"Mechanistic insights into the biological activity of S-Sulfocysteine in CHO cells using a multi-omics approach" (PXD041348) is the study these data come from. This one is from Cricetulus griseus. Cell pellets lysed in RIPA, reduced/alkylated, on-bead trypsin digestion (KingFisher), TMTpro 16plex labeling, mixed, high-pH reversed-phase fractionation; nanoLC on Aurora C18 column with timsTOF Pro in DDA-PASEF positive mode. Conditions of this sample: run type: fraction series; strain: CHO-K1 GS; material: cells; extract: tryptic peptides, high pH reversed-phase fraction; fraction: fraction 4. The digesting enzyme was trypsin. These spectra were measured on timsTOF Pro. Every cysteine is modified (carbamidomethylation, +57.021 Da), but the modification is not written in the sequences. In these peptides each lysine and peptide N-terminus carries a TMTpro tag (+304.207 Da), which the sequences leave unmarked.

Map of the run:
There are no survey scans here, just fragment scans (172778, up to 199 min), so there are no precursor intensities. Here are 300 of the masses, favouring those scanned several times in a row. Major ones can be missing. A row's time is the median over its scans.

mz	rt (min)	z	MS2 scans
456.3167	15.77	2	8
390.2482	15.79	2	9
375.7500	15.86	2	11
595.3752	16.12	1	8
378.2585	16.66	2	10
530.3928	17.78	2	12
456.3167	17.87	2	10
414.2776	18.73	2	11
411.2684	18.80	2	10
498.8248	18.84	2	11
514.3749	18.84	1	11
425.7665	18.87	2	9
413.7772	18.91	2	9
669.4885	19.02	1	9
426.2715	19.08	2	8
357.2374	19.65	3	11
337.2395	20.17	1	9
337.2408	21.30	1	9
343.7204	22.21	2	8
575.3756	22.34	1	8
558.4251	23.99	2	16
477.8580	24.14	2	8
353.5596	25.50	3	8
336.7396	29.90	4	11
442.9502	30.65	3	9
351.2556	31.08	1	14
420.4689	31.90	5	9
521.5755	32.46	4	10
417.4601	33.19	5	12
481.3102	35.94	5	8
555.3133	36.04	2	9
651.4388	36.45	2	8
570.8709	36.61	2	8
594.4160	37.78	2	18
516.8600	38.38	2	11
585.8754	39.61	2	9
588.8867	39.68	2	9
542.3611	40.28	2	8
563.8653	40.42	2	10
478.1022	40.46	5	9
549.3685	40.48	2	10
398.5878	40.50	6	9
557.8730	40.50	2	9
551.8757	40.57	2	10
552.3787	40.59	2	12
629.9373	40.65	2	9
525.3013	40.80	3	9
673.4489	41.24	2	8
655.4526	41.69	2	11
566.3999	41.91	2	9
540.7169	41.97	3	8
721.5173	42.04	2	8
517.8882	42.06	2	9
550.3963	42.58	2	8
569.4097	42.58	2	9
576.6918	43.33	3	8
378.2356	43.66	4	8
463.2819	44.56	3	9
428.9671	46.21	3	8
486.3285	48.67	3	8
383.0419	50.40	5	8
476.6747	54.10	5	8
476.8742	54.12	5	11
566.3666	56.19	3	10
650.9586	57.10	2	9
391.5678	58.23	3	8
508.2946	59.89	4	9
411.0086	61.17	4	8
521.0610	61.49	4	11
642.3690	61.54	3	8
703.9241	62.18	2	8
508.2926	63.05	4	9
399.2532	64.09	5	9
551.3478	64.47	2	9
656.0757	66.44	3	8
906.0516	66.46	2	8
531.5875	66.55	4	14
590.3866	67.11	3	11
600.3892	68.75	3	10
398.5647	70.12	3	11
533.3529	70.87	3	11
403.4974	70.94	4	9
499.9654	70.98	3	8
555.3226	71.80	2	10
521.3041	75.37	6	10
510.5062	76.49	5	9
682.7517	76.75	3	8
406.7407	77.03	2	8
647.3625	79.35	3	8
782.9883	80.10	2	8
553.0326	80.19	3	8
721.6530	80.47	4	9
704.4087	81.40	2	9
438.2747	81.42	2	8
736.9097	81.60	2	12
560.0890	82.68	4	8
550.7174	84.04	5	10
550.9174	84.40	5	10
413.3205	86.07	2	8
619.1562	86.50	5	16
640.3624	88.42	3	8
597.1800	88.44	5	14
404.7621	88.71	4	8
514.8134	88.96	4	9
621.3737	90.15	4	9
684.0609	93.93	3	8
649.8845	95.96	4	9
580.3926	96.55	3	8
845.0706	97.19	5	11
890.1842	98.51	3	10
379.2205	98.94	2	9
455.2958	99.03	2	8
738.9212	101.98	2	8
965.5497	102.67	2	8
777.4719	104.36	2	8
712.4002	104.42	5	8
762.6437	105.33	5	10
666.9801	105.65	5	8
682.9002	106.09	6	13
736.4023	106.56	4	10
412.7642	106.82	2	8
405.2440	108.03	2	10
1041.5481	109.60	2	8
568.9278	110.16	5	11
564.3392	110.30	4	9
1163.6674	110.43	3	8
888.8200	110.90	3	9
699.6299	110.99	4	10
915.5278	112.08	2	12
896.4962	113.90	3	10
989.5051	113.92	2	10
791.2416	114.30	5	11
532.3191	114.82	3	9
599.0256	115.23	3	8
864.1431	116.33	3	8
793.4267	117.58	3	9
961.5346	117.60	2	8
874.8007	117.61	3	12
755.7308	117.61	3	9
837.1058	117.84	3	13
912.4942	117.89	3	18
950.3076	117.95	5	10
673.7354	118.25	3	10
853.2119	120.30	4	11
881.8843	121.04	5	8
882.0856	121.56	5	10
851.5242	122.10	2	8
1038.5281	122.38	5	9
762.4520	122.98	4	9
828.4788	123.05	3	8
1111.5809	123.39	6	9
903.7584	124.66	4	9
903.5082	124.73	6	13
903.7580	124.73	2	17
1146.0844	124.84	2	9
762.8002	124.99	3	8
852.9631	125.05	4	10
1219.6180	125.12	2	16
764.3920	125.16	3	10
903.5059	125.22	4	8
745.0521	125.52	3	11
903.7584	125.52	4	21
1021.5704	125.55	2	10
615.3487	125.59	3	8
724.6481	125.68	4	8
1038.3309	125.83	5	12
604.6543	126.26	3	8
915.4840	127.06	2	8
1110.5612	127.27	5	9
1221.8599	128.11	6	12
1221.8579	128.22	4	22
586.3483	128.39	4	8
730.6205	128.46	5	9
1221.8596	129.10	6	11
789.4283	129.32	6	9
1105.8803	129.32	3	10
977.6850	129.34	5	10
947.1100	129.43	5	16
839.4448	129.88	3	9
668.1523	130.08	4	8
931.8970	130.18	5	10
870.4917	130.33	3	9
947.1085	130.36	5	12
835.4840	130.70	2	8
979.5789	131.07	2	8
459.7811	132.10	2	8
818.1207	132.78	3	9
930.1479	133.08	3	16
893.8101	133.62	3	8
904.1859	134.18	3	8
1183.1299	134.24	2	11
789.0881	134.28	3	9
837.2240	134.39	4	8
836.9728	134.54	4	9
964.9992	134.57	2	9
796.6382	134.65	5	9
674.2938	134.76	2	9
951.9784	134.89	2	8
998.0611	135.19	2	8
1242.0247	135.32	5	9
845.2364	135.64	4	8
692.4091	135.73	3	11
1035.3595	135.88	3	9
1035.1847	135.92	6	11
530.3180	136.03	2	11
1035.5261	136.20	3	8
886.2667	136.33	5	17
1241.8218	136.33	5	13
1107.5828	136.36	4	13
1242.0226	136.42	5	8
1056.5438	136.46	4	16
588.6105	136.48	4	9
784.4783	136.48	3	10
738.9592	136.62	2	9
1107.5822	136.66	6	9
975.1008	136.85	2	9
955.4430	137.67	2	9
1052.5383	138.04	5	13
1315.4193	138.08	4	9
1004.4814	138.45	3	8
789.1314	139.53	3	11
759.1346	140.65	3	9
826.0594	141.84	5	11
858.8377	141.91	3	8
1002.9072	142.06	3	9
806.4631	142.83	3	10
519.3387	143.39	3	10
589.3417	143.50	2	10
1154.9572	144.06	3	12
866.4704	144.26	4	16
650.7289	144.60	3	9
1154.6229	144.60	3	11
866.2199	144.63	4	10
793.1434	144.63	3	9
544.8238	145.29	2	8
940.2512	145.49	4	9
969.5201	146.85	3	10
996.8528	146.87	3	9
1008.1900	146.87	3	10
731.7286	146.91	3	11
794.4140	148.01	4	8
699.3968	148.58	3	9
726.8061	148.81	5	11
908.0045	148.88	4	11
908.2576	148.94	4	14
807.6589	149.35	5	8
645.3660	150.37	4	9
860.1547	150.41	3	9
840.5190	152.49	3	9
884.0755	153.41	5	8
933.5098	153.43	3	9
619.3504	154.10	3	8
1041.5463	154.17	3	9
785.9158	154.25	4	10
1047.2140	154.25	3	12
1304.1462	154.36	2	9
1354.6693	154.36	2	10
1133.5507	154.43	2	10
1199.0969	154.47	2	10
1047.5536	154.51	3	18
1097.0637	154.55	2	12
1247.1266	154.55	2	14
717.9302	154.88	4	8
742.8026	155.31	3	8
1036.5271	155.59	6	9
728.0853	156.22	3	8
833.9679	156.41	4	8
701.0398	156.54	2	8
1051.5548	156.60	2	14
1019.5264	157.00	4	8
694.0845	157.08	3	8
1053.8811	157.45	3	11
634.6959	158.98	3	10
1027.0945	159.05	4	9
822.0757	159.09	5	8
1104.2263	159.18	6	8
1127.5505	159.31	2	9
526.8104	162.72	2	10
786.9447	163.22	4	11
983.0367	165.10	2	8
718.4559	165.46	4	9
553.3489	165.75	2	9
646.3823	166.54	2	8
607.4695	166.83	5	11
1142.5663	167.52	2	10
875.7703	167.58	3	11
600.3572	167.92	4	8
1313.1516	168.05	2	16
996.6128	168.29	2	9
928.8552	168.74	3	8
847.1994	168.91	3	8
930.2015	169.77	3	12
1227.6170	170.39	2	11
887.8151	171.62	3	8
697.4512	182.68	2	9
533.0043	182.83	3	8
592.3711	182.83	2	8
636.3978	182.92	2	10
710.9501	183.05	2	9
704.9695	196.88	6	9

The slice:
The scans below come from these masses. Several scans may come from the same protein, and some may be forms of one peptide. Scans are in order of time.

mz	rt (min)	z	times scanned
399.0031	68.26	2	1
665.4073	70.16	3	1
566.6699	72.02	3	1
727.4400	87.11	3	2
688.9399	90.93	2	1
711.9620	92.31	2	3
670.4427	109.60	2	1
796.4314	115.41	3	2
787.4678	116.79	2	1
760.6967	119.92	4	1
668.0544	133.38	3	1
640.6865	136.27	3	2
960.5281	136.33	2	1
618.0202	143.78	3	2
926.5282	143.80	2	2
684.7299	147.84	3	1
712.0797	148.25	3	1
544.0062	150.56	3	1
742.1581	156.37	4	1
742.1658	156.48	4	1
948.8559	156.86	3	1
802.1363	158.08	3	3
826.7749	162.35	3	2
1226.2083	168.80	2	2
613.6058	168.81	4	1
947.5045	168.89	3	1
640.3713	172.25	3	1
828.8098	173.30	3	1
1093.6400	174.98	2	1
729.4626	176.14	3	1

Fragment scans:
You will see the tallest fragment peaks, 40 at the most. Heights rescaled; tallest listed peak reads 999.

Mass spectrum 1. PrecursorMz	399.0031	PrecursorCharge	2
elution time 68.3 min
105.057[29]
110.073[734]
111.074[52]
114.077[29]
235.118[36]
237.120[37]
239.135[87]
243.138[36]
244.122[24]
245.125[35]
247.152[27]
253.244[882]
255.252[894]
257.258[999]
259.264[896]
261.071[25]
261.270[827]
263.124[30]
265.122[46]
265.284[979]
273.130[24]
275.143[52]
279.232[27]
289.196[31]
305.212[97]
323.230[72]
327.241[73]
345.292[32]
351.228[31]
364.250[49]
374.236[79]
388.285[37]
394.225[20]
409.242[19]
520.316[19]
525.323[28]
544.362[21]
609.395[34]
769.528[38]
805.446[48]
Proposed sequence: not identified

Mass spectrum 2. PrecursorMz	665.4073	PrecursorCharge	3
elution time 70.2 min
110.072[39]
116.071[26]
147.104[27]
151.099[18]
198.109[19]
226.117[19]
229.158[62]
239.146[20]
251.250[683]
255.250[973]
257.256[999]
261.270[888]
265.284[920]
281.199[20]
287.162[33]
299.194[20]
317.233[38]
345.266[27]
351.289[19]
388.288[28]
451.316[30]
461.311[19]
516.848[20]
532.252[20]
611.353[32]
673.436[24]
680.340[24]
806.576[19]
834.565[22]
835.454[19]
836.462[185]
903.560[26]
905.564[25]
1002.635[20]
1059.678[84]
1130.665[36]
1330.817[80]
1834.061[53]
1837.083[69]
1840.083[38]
Proposed sequence: PKPQVPQCK (confidence 0.80)
Assigned peaks: y1 at 451.316 | y2 at 611.353 | a2 at 806.576 | b2 at 834.565 | y4 at 836.462 | b4 at 1059.678

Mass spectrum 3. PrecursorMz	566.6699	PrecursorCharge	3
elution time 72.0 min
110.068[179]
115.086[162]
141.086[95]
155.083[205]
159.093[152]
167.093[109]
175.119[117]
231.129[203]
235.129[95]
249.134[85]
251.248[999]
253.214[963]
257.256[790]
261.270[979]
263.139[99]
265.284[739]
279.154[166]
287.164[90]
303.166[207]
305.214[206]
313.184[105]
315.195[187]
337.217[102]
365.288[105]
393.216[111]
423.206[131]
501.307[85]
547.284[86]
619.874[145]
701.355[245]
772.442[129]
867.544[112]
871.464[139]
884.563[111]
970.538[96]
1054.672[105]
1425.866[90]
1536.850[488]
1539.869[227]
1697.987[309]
Proposed sequence: RGPLVGIGPSSTPR (confidence 0.90)
Assigned peaks: y1 at 175.119 | cleaved tag at 305.214 | b2-NH3 at 501.307 | y5 at 547.284 | b10++ at 619.874 | y7 at 701.355 | b6-NH3 at 867.544 | y9 at 871.464 | b6 at 884.563 | y10 at 970.538 | b8 at 1054.672

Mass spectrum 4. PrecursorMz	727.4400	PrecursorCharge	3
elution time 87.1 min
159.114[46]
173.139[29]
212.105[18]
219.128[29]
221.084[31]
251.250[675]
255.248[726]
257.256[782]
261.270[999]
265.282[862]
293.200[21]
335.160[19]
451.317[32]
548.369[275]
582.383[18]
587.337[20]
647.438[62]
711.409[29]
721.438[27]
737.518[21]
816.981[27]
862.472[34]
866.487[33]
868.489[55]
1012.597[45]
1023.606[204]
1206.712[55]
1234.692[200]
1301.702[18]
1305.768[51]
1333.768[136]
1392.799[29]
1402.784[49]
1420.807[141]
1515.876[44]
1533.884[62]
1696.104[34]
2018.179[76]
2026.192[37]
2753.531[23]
Proposed sequence: KGNDPNVSLVPK (confidence 0.99)
Assigned peaks: y1 at 451.317 | y2 at 548.369 | y3 at 647.438 | precursor-H2O+++ at 721.438 | b1 at 737.518 | b10++ at 816.981 | b4 at 1023.606 | a6 at 1206.712 | b6 at 1234.692 | a7 at 1305.768 | b7 at 1333.768 | a8 at 1392.799 | b8-H2O at 1402.784 | b8 at 1420.807 | b9-H2O at 1515.876 | b9 at 1533.884

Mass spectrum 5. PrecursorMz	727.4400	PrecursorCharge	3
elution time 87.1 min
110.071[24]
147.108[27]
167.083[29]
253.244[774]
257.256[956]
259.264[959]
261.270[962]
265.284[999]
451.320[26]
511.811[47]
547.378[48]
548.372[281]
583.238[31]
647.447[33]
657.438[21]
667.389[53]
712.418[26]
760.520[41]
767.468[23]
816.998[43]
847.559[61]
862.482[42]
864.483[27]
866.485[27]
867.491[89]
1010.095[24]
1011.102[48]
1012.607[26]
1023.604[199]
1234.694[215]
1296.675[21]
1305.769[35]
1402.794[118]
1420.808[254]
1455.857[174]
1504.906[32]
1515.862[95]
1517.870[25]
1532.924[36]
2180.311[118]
Same precursor as scan 4 and at about the same time. Recurring here: that scan's b4, b6, b8, b10++, y1, y2 and y3.
Proposed sequence: KGNDPNVSLVPK (confidence 0.99)
Assigned peaks: y1 at 451.320 | y2 at 548.372 | y3 at 647.447 | b7++ at 667.389 | y4 at 760.520 | b10++ at 816.998 | y5 at 847.559 | b4 at 1023.604 | b6 at 1234.694 | b8-H2O at 1402.794 | b8 at 1420.808 | b9-H2O at 1515.862 | precursor at 2180.311

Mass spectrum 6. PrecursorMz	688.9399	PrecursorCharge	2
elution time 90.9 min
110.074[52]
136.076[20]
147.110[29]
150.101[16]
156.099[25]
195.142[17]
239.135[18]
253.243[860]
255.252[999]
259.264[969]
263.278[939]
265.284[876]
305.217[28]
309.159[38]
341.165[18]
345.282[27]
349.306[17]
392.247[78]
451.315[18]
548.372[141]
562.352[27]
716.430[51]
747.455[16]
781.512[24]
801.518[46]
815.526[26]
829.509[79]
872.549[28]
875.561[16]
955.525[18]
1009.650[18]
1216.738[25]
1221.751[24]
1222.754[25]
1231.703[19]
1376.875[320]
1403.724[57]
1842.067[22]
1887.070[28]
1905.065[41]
Proposed sequence: SIGPGLPK (confidence 0.85)
Assigned peaks: b1 at 392.247 | y1 at 451.315 | y2 at 548.372 | b3 at 562.352 | b5 at 716.430 | a6 at 801.518 | y5 at 815.526 | b6 at 829.509 | y6 at 872.549 | precursor at 1376.875

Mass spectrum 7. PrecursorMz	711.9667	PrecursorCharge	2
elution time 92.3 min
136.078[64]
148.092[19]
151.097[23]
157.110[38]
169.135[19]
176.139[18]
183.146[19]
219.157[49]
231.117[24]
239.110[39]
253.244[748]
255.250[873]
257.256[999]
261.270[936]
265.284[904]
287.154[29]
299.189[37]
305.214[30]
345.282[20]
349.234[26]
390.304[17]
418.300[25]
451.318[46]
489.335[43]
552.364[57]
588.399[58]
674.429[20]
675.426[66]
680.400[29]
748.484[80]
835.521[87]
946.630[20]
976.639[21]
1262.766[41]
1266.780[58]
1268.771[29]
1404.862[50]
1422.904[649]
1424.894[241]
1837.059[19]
Proposed sequence: IAVSPVTK (confidence 0.90)
Assigned peaks: cleaved tag at 305.214 | a1 at 390.304 | b1 at 418.300 | y1 at 451.318 | b2 at 489.335 | y2 at 552.364 | b3 at 588.399 | b4 at 675.426 | y4 at 748.484 | y5 at 835.521 | precursor at 1422.904

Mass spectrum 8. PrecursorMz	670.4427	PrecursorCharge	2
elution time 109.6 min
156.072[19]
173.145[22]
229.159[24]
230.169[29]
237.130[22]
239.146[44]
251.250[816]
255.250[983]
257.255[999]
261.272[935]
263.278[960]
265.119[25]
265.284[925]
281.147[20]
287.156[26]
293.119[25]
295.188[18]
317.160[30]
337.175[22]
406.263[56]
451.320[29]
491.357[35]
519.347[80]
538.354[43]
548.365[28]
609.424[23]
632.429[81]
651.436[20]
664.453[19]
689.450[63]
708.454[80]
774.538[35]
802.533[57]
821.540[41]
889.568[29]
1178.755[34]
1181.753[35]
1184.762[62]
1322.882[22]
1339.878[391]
Proposed sequence: TLLGLSK (confidence 0.90)
Assigned peaks: b1 at 406.263 | y1 at 451.320 | a2 at 491.357 | b2 at 519.347 | y2 at 538.354 | b3 at 632.429 | y3 at 651.436 | b4 at 689.450 | y4 at 708.454 | a5 at 774.538 | b5 at 802.533 | y5 at 821.540 | b6 at 889.568 | precursor at 1339.878

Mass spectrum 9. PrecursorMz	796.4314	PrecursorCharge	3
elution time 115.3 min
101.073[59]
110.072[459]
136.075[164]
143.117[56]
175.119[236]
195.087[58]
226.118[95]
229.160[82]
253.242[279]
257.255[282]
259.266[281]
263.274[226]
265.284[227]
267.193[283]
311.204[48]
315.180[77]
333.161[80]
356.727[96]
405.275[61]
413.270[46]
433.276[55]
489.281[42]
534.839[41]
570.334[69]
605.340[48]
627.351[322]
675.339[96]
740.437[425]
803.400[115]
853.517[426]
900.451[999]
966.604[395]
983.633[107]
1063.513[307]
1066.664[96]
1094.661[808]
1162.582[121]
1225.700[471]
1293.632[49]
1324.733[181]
Proposed sequence: QHGIILQMVYPQADSNLR (confidence 0.99)
Assigned peaks: imm(H) at 110.072 | imm(Y) at 136.075 | y1 at 175.119 | int. HG at 195.087 | int. PQ at 226.118 | a1 at 405.275 | b1 at 433.276 | y4 at 489.281 | b2 at 570.334 | b3 at 627.351 | y6 at 675.339 | b4 at 740.437 | y7 at 803.400 | b5 at 853.517 | y8 at 900.451 | b6 at 966.604 | y9 at 1063.513 | a7 at 1066.664 | b7 at 1094.661 | y10 at 1162.582 | b8 at 1225.700 | y11 at 1293.632

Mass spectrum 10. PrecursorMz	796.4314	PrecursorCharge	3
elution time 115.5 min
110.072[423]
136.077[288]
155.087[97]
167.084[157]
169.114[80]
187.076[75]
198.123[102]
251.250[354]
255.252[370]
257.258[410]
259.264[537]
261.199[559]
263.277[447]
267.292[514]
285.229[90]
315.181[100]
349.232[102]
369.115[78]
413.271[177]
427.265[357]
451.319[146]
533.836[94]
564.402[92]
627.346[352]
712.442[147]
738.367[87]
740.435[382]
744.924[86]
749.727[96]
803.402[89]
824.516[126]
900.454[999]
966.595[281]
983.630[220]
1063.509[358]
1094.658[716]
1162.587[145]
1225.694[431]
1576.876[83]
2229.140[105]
The same precursor as scan 9 and at about the same time. The peaks in common include that scan's b4, b6, b7, b8, y7, y8, y9 and y10.
Proposed sequence: QHGIILQMVYPQADSNLR (confidence 0.99)
Assigned peaks: imm(H) at 110.072 | imm(Y) at 136.077 | b5++ at 427.265 | b3 at 627.346 | a4 at 712.442 | b4 at 740.435 | y7 at 803.402 | y8 at 900.454 | b6 at 966.595 | y9 at 1063.509 | b7 at 1094.658 | y10 at 1162.587 | b8 at 1225.694

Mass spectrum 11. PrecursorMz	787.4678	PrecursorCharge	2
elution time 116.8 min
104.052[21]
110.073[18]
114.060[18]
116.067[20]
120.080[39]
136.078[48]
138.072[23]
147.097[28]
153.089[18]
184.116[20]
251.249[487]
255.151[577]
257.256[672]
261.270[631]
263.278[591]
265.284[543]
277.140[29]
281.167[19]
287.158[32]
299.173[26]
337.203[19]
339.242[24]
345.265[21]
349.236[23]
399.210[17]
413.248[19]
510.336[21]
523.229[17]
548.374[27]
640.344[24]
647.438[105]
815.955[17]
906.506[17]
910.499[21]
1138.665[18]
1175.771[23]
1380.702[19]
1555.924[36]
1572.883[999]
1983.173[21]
Proposed sequence: MFGSSLPVK (confidence 0.90)
Assigned peaks: imm(M) at 104.052 | imm(F) at 120.080 | b3 at 640.344 | y3 at 647.438 | y8 at 1138.665

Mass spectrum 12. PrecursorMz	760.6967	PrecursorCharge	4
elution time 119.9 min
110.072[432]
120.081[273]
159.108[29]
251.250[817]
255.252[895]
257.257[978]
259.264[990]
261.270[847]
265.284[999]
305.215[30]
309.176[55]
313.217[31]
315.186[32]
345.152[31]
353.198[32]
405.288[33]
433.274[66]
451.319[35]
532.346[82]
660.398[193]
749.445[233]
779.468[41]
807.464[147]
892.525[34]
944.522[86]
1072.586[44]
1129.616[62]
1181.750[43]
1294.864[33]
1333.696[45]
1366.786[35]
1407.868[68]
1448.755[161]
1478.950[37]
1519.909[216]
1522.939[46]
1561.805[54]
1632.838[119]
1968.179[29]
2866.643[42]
Proposed sequence: QVQFHQGFGDLAILKPSNK (confidence 0.99)
Assigned peaks: imm(H) at 110.072 | imm(F) at 120.081 | cleaved tag at 305.215 | b1 at 433.274 | y1 at 451.319 | b2 at 532.346 | b3 at 660.398 | y4 at 749.445 | a4 at 779.468 | b4 at 807.464 | b5 at 944.522 | b6 at 1072.586 | b7 at 1129.616 | y5 at 1181.750 | b9 at 1333.696 | y8 at 1478.950 | b11 at 1561.805 | b12 at 1632.838 | y13 at 1968.179

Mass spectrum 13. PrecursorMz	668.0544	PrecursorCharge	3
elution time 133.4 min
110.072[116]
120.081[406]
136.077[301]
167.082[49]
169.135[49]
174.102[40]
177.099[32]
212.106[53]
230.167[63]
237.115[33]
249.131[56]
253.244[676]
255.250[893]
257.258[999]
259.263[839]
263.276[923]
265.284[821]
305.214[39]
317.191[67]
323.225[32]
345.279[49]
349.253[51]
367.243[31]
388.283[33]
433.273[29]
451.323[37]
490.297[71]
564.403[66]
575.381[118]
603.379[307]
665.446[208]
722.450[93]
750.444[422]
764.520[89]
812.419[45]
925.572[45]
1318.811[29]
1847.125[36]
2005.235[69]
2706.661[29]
Proposed sequence: QGLFPNNYVTKI (confidence 0.99)
Assigned peaks: imm(F) at 120.081 | imm(Y) at 136.077 | cleaved tag at 305.214 | b1 at 433.273 | b2 at 490.297 | y2 at 564.403 | a3 at 575.381 | b3 at 603.379 | y3 at 665.446 | a4 at 722.450 | b4 at 750.444 | y4 at 764.520

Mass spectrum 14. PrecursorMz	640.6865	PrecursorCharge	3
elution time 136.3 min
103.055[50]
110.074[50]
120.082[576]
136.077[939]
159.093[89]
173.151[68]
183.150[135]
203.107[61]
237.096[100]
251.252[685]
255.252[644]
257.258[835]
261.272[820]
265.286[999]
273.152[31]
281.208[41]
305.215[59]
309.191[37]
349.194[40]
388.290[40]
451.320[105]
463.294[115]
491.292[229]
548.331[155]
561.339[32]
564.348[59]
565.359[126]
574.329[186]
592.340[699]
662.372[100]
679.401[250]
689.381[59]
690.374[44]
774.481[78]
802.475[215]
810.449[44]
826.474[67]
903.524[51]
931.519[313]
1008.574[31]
Proposed sequence: WTPIEYFNNK (confidence 0.99)
Assigned peaks: imm(F) at 120.082 | imm(Y) at 136.077 | imm(W) at 159.093 | cleaved tag at 305.215 | y1 at 451.320 | a1 at 463.294 | b1 at 491.292 | y2-NH3 at 548.331 | a2 at 564.348 | y2 at 565.359 | b2-H2O at 574.329 | b2 at 592.340 | y3-NH3 at 662.372 | y3 at 679.401 | b3 at 689.381 | a4 at 774.481 | b4 at 802.475 | y4 at 826.474 | a5 at 903.524 | b5 at 931.519

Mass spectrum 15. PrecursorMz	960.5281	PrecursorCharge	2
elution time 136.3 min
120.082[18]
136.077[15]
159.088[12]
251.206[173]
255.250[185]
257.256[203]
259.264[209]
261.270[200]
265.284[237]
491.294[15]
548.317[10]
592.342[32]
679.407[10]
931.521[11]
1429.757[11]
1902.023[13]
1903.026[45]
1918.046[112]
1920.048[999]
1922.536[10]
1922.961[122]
The same neutral mass as scan 14, in a different charge state and at about the same time. The peaks in common include scan 14's b1, b2, b5 and y3.
Proposed sequence: WTPIEYFNNK (confidence 0.90)
Assigned peaks: imm(F) at 120.082 | imm(Y) at 136.077 | b1 at 491.294 | b2 at 592.342 | y3 at 679.407 | b5 at 931.521 | y9 at 1429.757 | precursor at 1920.048

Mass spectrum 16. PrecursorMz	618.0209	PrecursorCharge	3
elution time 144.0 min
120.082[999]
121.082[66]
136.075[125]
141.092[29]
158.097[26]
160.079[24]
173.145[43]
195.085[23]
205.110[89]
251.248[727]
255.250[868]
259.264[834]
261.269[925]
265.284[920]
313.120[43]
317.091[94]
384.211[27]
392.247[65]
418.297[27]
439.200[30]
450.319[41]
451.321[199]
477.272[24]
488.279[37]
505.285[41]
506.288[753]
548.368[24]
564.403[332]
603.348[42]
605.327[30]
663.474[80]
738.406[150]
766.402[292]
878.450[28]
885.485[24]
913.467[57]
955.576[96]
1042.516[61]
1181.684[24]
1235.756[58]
Proposed sequence: SNPYFEFVLK (confidence 0.99)
Assigned peaks: imm(F) at 120.082 | imm(Y) at 136.075 | b1 at 392.247 | y1 at 451.321 | b2-H2O at 488.279 | b2 at 506.288 | y2 at 564.403 | b3 at 603.348 | y3 at 663.474 | a4 at 738.406 | b4 at 766.402 | b5 at 913.467 | b6 at 1042.516

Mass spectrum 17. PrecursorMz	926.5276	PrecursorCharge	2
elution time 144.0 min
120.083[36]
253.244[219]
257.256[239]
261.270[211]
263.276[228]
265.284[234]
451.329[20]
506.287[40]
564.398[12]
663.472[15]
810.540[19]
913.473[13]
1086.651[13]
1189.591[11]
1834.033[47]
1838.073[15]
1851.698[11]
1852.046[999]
The same neutral mass as scan 16, in a different charge state and at about the same time. Shared peaks include scan 16's b2, b5, y2 and y3.
Proposed sequence: SNPYFEFVLK (confidence 0.90)
Assigned peaks: imm(F) at 120.083 | b2 at 506.287 | y2 at 564.398 | y3 at 663.472 | y4 at 810.540 | b5 at 913.473 | y6 at 1086.651 | b7 at 1189.591 | precursor at 1852.046

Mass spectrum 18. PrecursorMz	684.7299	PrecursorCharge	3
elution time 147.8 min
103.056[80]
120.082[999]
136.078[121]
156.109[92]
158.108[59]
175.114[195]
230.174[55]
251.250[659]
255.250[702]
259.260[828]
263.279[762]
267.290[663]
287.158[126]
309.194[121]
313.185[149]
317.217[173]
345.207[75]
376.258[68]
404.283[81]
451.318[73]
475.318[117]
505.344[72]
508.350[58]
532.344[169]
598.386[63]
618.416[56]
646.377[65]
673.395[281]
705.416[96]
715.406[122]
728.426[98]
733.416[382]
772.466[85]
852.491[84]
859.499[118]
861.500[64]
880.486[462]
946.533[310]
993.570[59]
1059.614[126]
Proposed sequence: VQGGSFILSSVGSQLIR (confidence 0.99)
Assigned peaks: imm(F) at 120.082 | b1 at 404.283 | b2 at 532.344 | b4 at 646.377 | y6 at 673.395 | a5 at 705.416 | b5-H2O at 715.406 | b5 at 733.416 | y7 at 772.466 | a6 at 852.491 | y8 at 859.499 | b6 at 880.486 | y9 at 946.533 | b7 at 993.570 | y10 at 1059.614

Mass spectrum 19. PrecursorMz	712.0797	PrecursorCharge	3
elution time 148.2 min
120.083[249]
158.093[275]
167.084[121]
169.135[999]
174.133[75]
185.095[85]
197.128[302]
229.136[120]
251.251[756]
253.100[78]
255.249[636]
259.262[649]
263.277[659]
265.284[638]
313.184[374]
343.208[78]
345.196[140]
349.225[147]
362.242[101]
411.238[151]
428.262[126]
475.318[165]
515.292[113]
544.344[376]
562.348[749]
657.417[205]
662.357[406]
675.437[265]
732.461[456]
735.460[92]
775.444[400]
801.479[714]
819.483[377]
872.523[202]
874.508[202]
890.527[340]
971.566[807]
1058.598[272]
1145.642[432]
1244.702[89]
Proposed sequence: GLSLGSAVSSPVLFSPVGR (confidence 0.99)
Assigned peaks: imm(F) at 120.083 | y1-NH3 at 158.093 | int. PV-CO at 169.135 | int. PV at 197.128 | b1 at 362.242 | y4-NH3 at 411.238 | y4 at 428.262 | b2 at 475.318 | y5 at 515.292 | b3-H2O at 544.344 | b3 at 562.348 | b4-H2O at 657.417 | y6 at 662.357 | b4 at 675.437 | b5 at 732.461 | y7 at 775.444 | b6-H2O at 801.479 | b6 at 819.483 | b7-H2O at 872.523 | y8 at 874.508 | b7 at 890.527 | y9 at 971.566 | y10 at 1058.598 | y11 at 1145.642 | y12 at 1244.702

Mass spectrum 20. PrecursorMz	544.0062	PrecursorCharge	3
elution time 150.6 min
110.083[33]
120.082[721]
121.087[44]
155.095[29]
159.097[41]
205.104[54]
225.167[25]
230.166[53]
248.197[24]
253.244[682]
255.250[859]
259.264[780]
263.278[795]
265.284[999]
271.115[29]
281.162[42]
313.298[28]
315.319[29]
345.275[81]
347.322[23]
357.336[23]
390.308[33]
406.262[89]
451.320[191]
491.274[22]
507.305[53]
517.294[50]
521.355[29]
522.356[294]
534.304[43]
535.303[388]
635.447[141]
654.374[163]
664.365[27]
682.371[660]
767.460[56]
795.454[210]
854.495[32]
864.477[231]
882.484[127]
Proposed sequence: TEFLSLLAK (confidence 0.99)
Assigned peaks: imm(F) at 120.082 | imm(F) 13C at 121.087 | b1 at 406.262 | y1 at 451.320 | a2 at 507.305 | b2-H2O at 517.294 | y2 at 522.356 | b2 at 535.303 | y3 at 635.447 | a3 at 654.374 | b3-H2O at 664.365 | b3 at 682.371 | a4 at 767.460 | b4 at 795.454 | a5 at 854.495 | b5-H2O at 864.477 | b5 at 882.484

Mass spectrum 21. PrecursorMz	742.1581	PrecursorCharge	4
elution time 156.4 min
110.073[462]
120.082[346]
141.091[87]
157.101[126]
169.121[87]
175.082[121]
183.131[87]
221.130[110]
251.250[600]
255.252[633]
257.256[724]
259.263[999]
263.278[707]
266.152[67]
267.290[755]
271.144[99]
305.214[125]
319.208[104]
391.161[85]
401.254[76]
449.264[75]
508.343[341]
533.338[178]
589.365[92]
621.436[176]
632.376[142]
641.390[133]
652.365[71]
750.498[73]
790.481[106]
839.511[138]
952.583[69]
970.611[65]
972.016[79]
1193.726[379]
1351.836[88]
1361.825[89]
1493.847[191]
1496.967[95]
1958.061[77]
Proposed sequence: QGVLHLLQSVNMDSDQFQLGK (confidence 0.90)
Assigned peaks: imm(H) at 110.073 | imm(F) at 120.082 | cleaved tag at 305.214 | int. DQF at 391.161 | y2 at 508.343 | b7++ at 533.338 | b3 at 589.365 | y3 at 621.436 | b9-NH3++ at 632.376 | b5 at 839.511 | b6 at 952.583 | b8 at 1193.726 | b10-H2O at 1361.825 | b11 at 1493.847

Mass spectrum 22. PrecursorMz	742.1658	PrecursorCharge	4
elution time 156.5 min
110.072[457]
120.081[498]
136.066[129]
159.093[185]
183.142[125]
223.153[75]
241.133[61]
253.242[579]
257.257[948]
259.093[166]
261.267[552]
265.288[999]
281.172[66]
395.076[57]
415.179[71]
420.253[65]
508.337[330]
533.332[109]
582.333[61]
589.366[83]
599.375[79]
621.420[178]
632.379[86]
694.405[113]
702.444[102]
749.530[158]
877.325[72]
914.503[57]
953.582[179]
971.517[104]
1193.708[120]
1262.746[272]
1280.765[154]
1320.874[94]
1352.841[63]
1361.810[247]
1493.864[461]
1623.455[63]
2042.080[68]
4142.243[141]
Same precursor as scan 21 and at about the same time. Shared peaks include that scan's b3, b7++, b8, b11 and y2.
Proposed sequence: QGVLHLLQSVNMDSDQFQLGK (confidence 0.90)
Assigned peaks: imm(H) at 110.072 | imm(F) at 120.081 | b5++ at 420.253 | y2 at 508.337 | b7++ at 533.332 | b3 at 589.366 | y3 at 621.420 | b9-NH3++ at 632.379 | b4 at 702.444 | b15++ at 971.517 | b8 at 1193.708 | b9-H2O at 1262.746 | b9 at 1280.765 | b10-H2O at 1361.810 | b11 at 1493.864

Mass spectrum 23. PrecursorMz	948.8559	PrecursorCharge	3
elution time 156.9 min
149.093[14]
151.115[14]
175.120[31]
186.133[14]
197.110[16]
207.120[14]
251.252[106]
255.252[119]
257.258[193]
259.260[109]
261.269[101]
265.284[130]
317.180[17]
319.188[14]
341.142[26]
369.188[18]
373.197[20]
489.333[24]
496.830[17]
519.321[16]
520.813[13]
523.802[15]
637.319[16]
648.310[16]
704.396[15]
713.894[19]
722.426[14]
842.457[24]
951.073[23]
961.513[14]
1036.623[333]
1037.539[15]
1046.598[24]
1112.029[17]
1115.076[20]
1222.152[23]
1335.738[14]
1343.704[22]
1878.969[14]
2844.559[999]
Proposed sequence: LAWVGDVFTTTPTDPRPLTSPLR (confidence 0.35)
Assigned peaks: y1 at 175.120 | b2 at 489.333 | y9 at 1036.623 | b20-NH3++ at 1222.152 | b22++ at 1335.738 | precursor at 2844.559

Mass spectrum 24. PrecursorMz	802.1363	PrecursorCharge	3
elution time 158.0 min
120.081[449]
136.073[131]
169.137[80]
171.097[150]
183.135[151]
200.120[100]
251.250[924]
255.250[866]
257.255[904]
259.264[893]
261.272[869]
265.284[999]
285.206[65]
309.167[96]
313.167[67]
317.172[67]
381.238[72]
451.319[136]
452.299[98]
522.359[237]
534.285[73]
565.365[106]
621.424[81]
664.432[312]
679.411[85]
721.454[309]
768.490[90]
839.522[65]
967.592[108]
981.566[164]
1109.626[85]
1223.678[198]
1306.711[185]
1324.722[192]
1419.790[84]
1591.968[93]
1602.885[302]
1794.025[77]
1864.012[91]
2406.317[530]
Proposed sequence: FLVGPYQNTIGAAFVAK (confidence 0.99)
Assigned peaks: imm(F) at 120.081 | imm(Y) at 136.073 | y1 at 451.319 | y2 at 522.359 | b2 at 565.365 | y3 at 621.424 | b3 at 664.432 | b4 at 721.454 | y4 at 768.490 | y5 at 839.522 | y7 at 967.592 | b6 at 981.566 | b7 at 1109.626 | b8 at 1223.678 | b9-H2O at 1306.711 | b9 at 1324.722 | b10-H2O at 1419.790

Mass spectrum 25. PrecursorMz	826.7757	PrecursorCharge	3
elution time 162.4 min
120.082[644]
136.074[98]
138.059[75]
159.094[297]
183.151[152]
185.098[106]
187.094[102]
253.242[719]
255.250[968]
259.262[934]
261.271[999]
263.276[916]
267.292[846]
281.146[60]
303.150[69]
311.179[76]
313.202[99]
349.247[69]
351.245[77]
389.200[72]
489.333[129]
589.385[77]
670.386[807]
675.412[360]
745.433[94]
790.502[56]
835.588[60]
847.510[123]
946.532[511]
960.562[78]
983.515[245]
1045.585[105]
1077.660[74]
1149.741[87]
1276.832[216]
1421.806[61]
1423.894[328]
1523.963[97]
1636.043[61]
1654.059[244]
Proposed sequence: LAWVGDVFTTTPTDPRPLTS (confidence 0.90)
Assigned peaks: imm(F) at 120.082 | imm(W) at 159.094 | b2 at 489.333 | y6 at 670.386 | b3 at 675.412 | b6 at 946.532 | y9 at 983.515 | b7 at 1045.585

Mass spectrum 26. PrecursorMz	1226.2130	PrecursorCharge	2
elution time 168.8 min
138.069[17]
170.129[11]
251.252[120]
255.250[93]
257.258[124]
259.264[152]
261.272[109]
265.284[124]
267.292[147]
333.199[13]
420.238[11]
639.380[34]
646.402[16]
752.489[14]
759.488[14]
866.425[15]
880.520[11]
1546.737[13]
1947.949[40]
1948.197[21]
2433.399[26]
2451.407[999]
Proposed sequence: DIILQSNPLLEAFGNAK (confidence 0.60)
Assigned peaks: b1 at 420.238 | b3 at 646.402 | b4 at 759.488 | precursor at 2451.407

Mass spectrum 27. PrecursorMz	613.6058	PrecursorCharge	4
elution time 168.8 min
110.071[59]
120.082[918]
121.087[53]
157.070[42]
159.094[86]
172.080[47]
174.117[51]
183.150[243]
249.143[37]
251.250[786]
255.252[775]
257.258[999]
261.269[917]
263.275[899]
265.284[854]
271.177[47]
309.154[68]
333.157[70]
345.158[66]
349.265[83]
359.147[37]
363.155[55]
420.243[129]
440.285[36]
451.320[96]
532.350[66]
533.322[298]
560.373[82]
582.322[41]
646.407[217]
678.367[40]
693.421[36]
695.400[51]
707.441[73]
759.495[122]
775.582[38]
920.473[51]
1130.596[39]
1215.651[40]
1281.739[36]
Proposed sequence: DIILQSNPLLEAFGNAK (confidence 0.90)
Assigned peaks: imm(F) at 120.082 | imm(F) 13C at 121.087 | b1 at 420.243 | y1 at 451.320 | b2 at 533.322 | b3 at 646.407 | y4 at 693.421 | b4 at 759.495 | b9-NH3 at 1281.739

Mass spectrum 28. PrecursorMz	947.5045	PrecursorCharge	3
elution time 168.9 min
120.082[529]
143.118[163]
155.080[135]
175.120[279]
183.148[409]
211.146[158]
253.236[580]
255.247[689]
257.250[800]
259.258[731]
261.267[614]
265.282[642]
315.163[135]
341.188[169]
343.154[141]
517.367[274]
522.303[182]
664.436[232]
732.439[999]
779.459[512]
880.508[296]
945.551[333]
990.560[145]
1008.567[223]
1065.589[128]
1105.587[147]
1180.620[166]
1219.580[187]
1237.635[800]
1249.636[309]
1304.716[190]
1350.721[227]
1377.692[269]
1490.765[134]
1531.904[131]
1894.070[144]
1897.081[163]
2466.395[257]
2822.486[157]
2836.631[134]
Proposed sequence: IVFDTQGDGILGAGSCGGVPILFSR (confidence 0.99)
Assigned peaks: imm(F) at 120.082 | y1 at 175.120 | int. PI-CO at 183.148 | int. PI at 211.146 | b2 at 517.367 | y4 at 522.303 | b3 at 664.436 | y6 at 732.439 | b4 at 779.459 | b5 at 880.508 | y9 at 945.551 | b6-H2O at 990.560 | b6 at 1008.567 | b7 at 1065.589 | y10 at 1105.587 | b8 at 1180.620 | b9 at 1237.635 | y12 at 1249.636 | b10 at 1350.721 | y14 at 1377.692 | y15 at 1490.765

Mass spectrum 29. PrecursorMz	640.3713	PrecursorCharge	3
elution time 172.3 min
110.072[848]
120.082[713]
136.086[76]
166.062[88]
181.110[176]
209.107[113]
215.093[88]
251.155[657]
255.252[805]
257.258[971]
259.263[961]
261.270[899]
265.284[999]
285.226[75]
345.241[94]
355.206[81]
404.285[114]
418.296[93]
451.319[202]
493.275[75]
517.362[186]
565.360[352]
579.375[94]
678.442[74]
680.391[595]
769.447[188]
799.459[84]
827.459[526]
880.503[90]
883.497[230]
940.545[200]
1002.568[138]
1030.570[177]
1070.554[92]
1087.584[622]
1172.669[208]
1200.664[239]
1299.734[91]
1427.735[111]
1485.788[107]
Proposed sequence: IFDFLVDSINK (confidence 0.99)
Assigned peaks: imm(F) at 120.082 | b1 at 418.296 | y1 at 451.319 | b2 at 565.360 | y3 at 678.442 | b3 at 680.391 | a4 at 799.459 | b4 at 827.459 | y5 at 880.503 | b5 at 940.545

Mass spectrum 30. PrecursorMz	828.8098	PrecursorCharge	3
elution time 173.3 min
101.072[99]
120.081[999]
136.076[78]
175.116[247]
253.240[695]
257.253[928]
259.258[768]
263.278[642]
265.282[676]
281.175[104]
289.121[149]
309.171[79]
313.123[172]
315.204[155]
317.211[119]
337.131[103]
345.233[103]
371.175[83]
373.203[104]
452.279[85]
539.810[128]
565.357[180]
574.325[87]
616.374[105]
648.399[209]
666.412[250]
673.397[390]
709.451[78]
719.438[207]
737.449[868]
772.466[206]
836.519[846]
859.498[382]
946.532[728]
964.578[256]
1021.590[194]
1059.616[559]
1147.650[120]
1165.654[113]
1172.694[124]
Compared with scan 18, the neutral mass is about 432.24 Da heavier. The peaks in common include that scan's y6, y7, y8, y9 and y10. Moved by the same mass: that scan's b1 to 836.519 (b5 here), b2 to 964.578 (b6 here), b5 to 1165.654 (b9 here).
Proposed sequence: FLTAVQGGSFILSSVGSQLIR (confidence 0.99)
Assigned peaks: imm(Q) at 101.072 | imm(F) at 120.081 | y1 at 175.116 | b1 at 452.279 | b2 at 565.357 | y5 at 616.374 | b3-H2O at 648.399 | b3 at 666.412 | y6 at 673.397 | a4 at 709.451 | b4-H2O at 719.438 | b4 at 737.449 | y7 at 772.466 | b5 at 836.519 | y8 at 859.498 | y9 at 946.532 | b6 at 964.578 | b7 at 1021.590 | y10 at 1059.616 | b9-H2O at 1147.650 | b9 at 1165.654 | y11 at 1172.694

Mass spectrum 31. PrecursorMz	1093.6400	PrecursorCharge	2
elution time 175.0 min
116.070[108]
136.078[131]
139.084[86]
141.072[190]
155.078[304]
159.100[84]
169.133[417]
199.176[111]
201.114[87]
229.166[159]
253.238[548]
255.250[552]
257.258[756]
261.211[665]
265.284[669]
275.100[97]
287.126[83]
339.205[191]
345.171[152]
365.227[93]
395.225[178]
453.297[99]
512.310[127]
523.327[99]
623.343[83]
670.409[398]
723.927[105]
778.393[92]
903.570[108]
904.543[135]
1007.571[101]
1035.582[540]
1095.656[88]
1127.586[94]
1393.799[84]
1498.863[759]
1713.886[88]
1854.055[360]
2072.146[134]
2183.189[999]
Proposed sequence: QLSLSAMPVLTAPQLISL (confidence 0.60)
Assigned peaks: y6 at 670.409 | b6 at 904.543 | b7 at 1035.582 | b12-H2O at 1498.863

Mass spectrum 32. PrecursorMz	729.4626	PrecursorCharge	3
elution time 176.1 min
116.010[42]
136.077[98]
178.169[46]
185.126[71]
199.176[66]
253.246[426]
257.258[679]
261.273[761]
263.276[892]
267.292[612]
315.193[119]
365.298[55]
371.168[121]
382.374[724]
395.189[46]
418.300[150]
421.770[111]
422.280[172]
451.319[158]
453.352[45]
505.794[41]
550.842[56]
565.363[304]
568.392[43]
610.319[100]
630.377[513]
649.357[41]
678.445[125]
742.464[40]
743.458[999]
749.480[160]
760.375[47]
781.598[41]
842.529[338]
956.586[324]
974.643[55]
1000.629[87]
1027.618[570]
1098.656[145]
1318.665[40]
Proposed sequence: LPDLVNAAILLALNK (confidence 0.99)
Assigned peaks: b1 at 418.300 | y1 at 451.319 | y2 at 565.363 | int. PDLVNA at 610.319 | b3 at 630.377 | y3 at 678.445 | b4 at 743.458 | y4 at 749.480 | b5 at 842.529 | b6 at 956.586 | b7 at 1027.618 | b8 at 1098.656

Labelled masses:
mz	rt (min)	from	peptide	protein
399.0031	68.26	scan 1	not assigned	-
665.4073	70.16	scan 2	PKPQVPQCK (uncertain)	Myo1e, if the peptide is right
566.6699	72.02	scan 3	RGPLVGIGPSSTPR	Nup133
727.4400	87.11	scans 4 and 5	KGNDPNVSLVPK	Prrc2a
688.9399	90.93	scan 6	SIGPGLPK	Myo1e
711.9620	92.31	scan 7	IAVSPVTK	Nup133
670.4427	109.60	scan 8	TLLGLSK	Nup133
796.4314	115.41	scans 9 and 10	QHGIILQMVYPQADSNLR	Nup133
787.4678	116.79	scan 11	MFGSSLPVK	Nup133
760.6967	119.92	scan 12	QVQFHQGFGDLAILKPSNK	Myo1e
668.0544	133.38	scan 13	QGLFPNNYVTKI	Myo1e
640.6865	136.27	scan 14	WTPIEYFNNK	Myo1e
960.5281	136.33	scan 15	WTPIEYFNNK	Myo1e
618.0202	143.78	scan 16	SNPYFEFVLK	Nup133
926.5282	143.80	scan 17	SNPYFEFVLK	Nup133
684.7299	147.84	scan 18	VQGGSFILSSVGSQLIR	Nup133
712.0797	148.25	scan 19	GLSLGSAVSSPVLFSPVGR	Nup133
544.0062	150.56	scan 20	TEFLSLLAK	Myo1e
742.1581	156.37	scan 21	QGVLHLLQSVNMDSDQFQLGK	Myo1e
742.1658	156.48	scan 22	QGVLHLLQSVNMDSDQFQLGK	Myo1e
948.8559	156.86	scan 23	LAWVGDVFTTTPTDPRPLTSPLR (only a guess)	Prrc2a, if the peptide is right
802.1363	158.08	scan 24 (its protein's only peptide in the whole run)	FLVGPYQNTIGAAFVAK	Ras-related protein Rab-24 (G3H178) (rests on one peptide)
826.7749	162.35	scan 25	LAWVGDVFTTTPTDPRPLTS	Prrc2a
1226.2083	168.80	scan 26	DIILQSNPLLEAFGNAK (uncertain)	Myo1e, if the peptide is right
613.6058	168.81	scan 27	DIILQSNPLLEAFGNAK	Myo1e
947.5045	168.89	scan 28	IVFDTQGDGILGAGSCGGVPILFSR	Nup133
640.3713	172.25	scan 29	IFDFLVDSINK	Myo1e
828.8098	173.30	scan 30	FLTAVQGGSFILSSVGSQLIR	Nup133
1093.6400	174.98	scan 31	QLSLSAMPVLTAPQLISL (uncertain)	Nup133, if the peptide is right
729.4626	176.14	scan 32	LPDLVNAAILLALNK	Nup133

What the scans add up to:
- Scans 3, 7, 8, 9, 10, 11, 16, 17, 18, 19, 28, 30 and 32: 11 peptides of Nuclear pore complex protein Nup133 (Nup133, A0A9J7JJ41). These scans cover residues 17-30, 35-53, 82-90, 127-134, 210-230, 441-465, 659-673, 780-797, 968-974 and 1135-1144 of its 1155 residues. Scan 31 may belong here too.
- Scans 4, 5 and 25: 2 peptides of Protein PRRC2A isoform X2 (Prrc2a, A0A9J7F0M1). These scans cover residues 70-81 and 790-809 of its 2174 residues. Scan 23 may belong here too.
- Scans 6, 12, 13, 14, 15, 20, 21, 22, 27 and 29: 8 peptides of Unconventional myosin-Ie isoform X2 (Myo1e, A0A9J7GXG6). These scans cover residues 152-168, 371-381, 443-452, 661-681, 859-867, 904-922, 927-934 and 1104-1115 of its 1115 residues. Scans 2 and 26 may belong here too.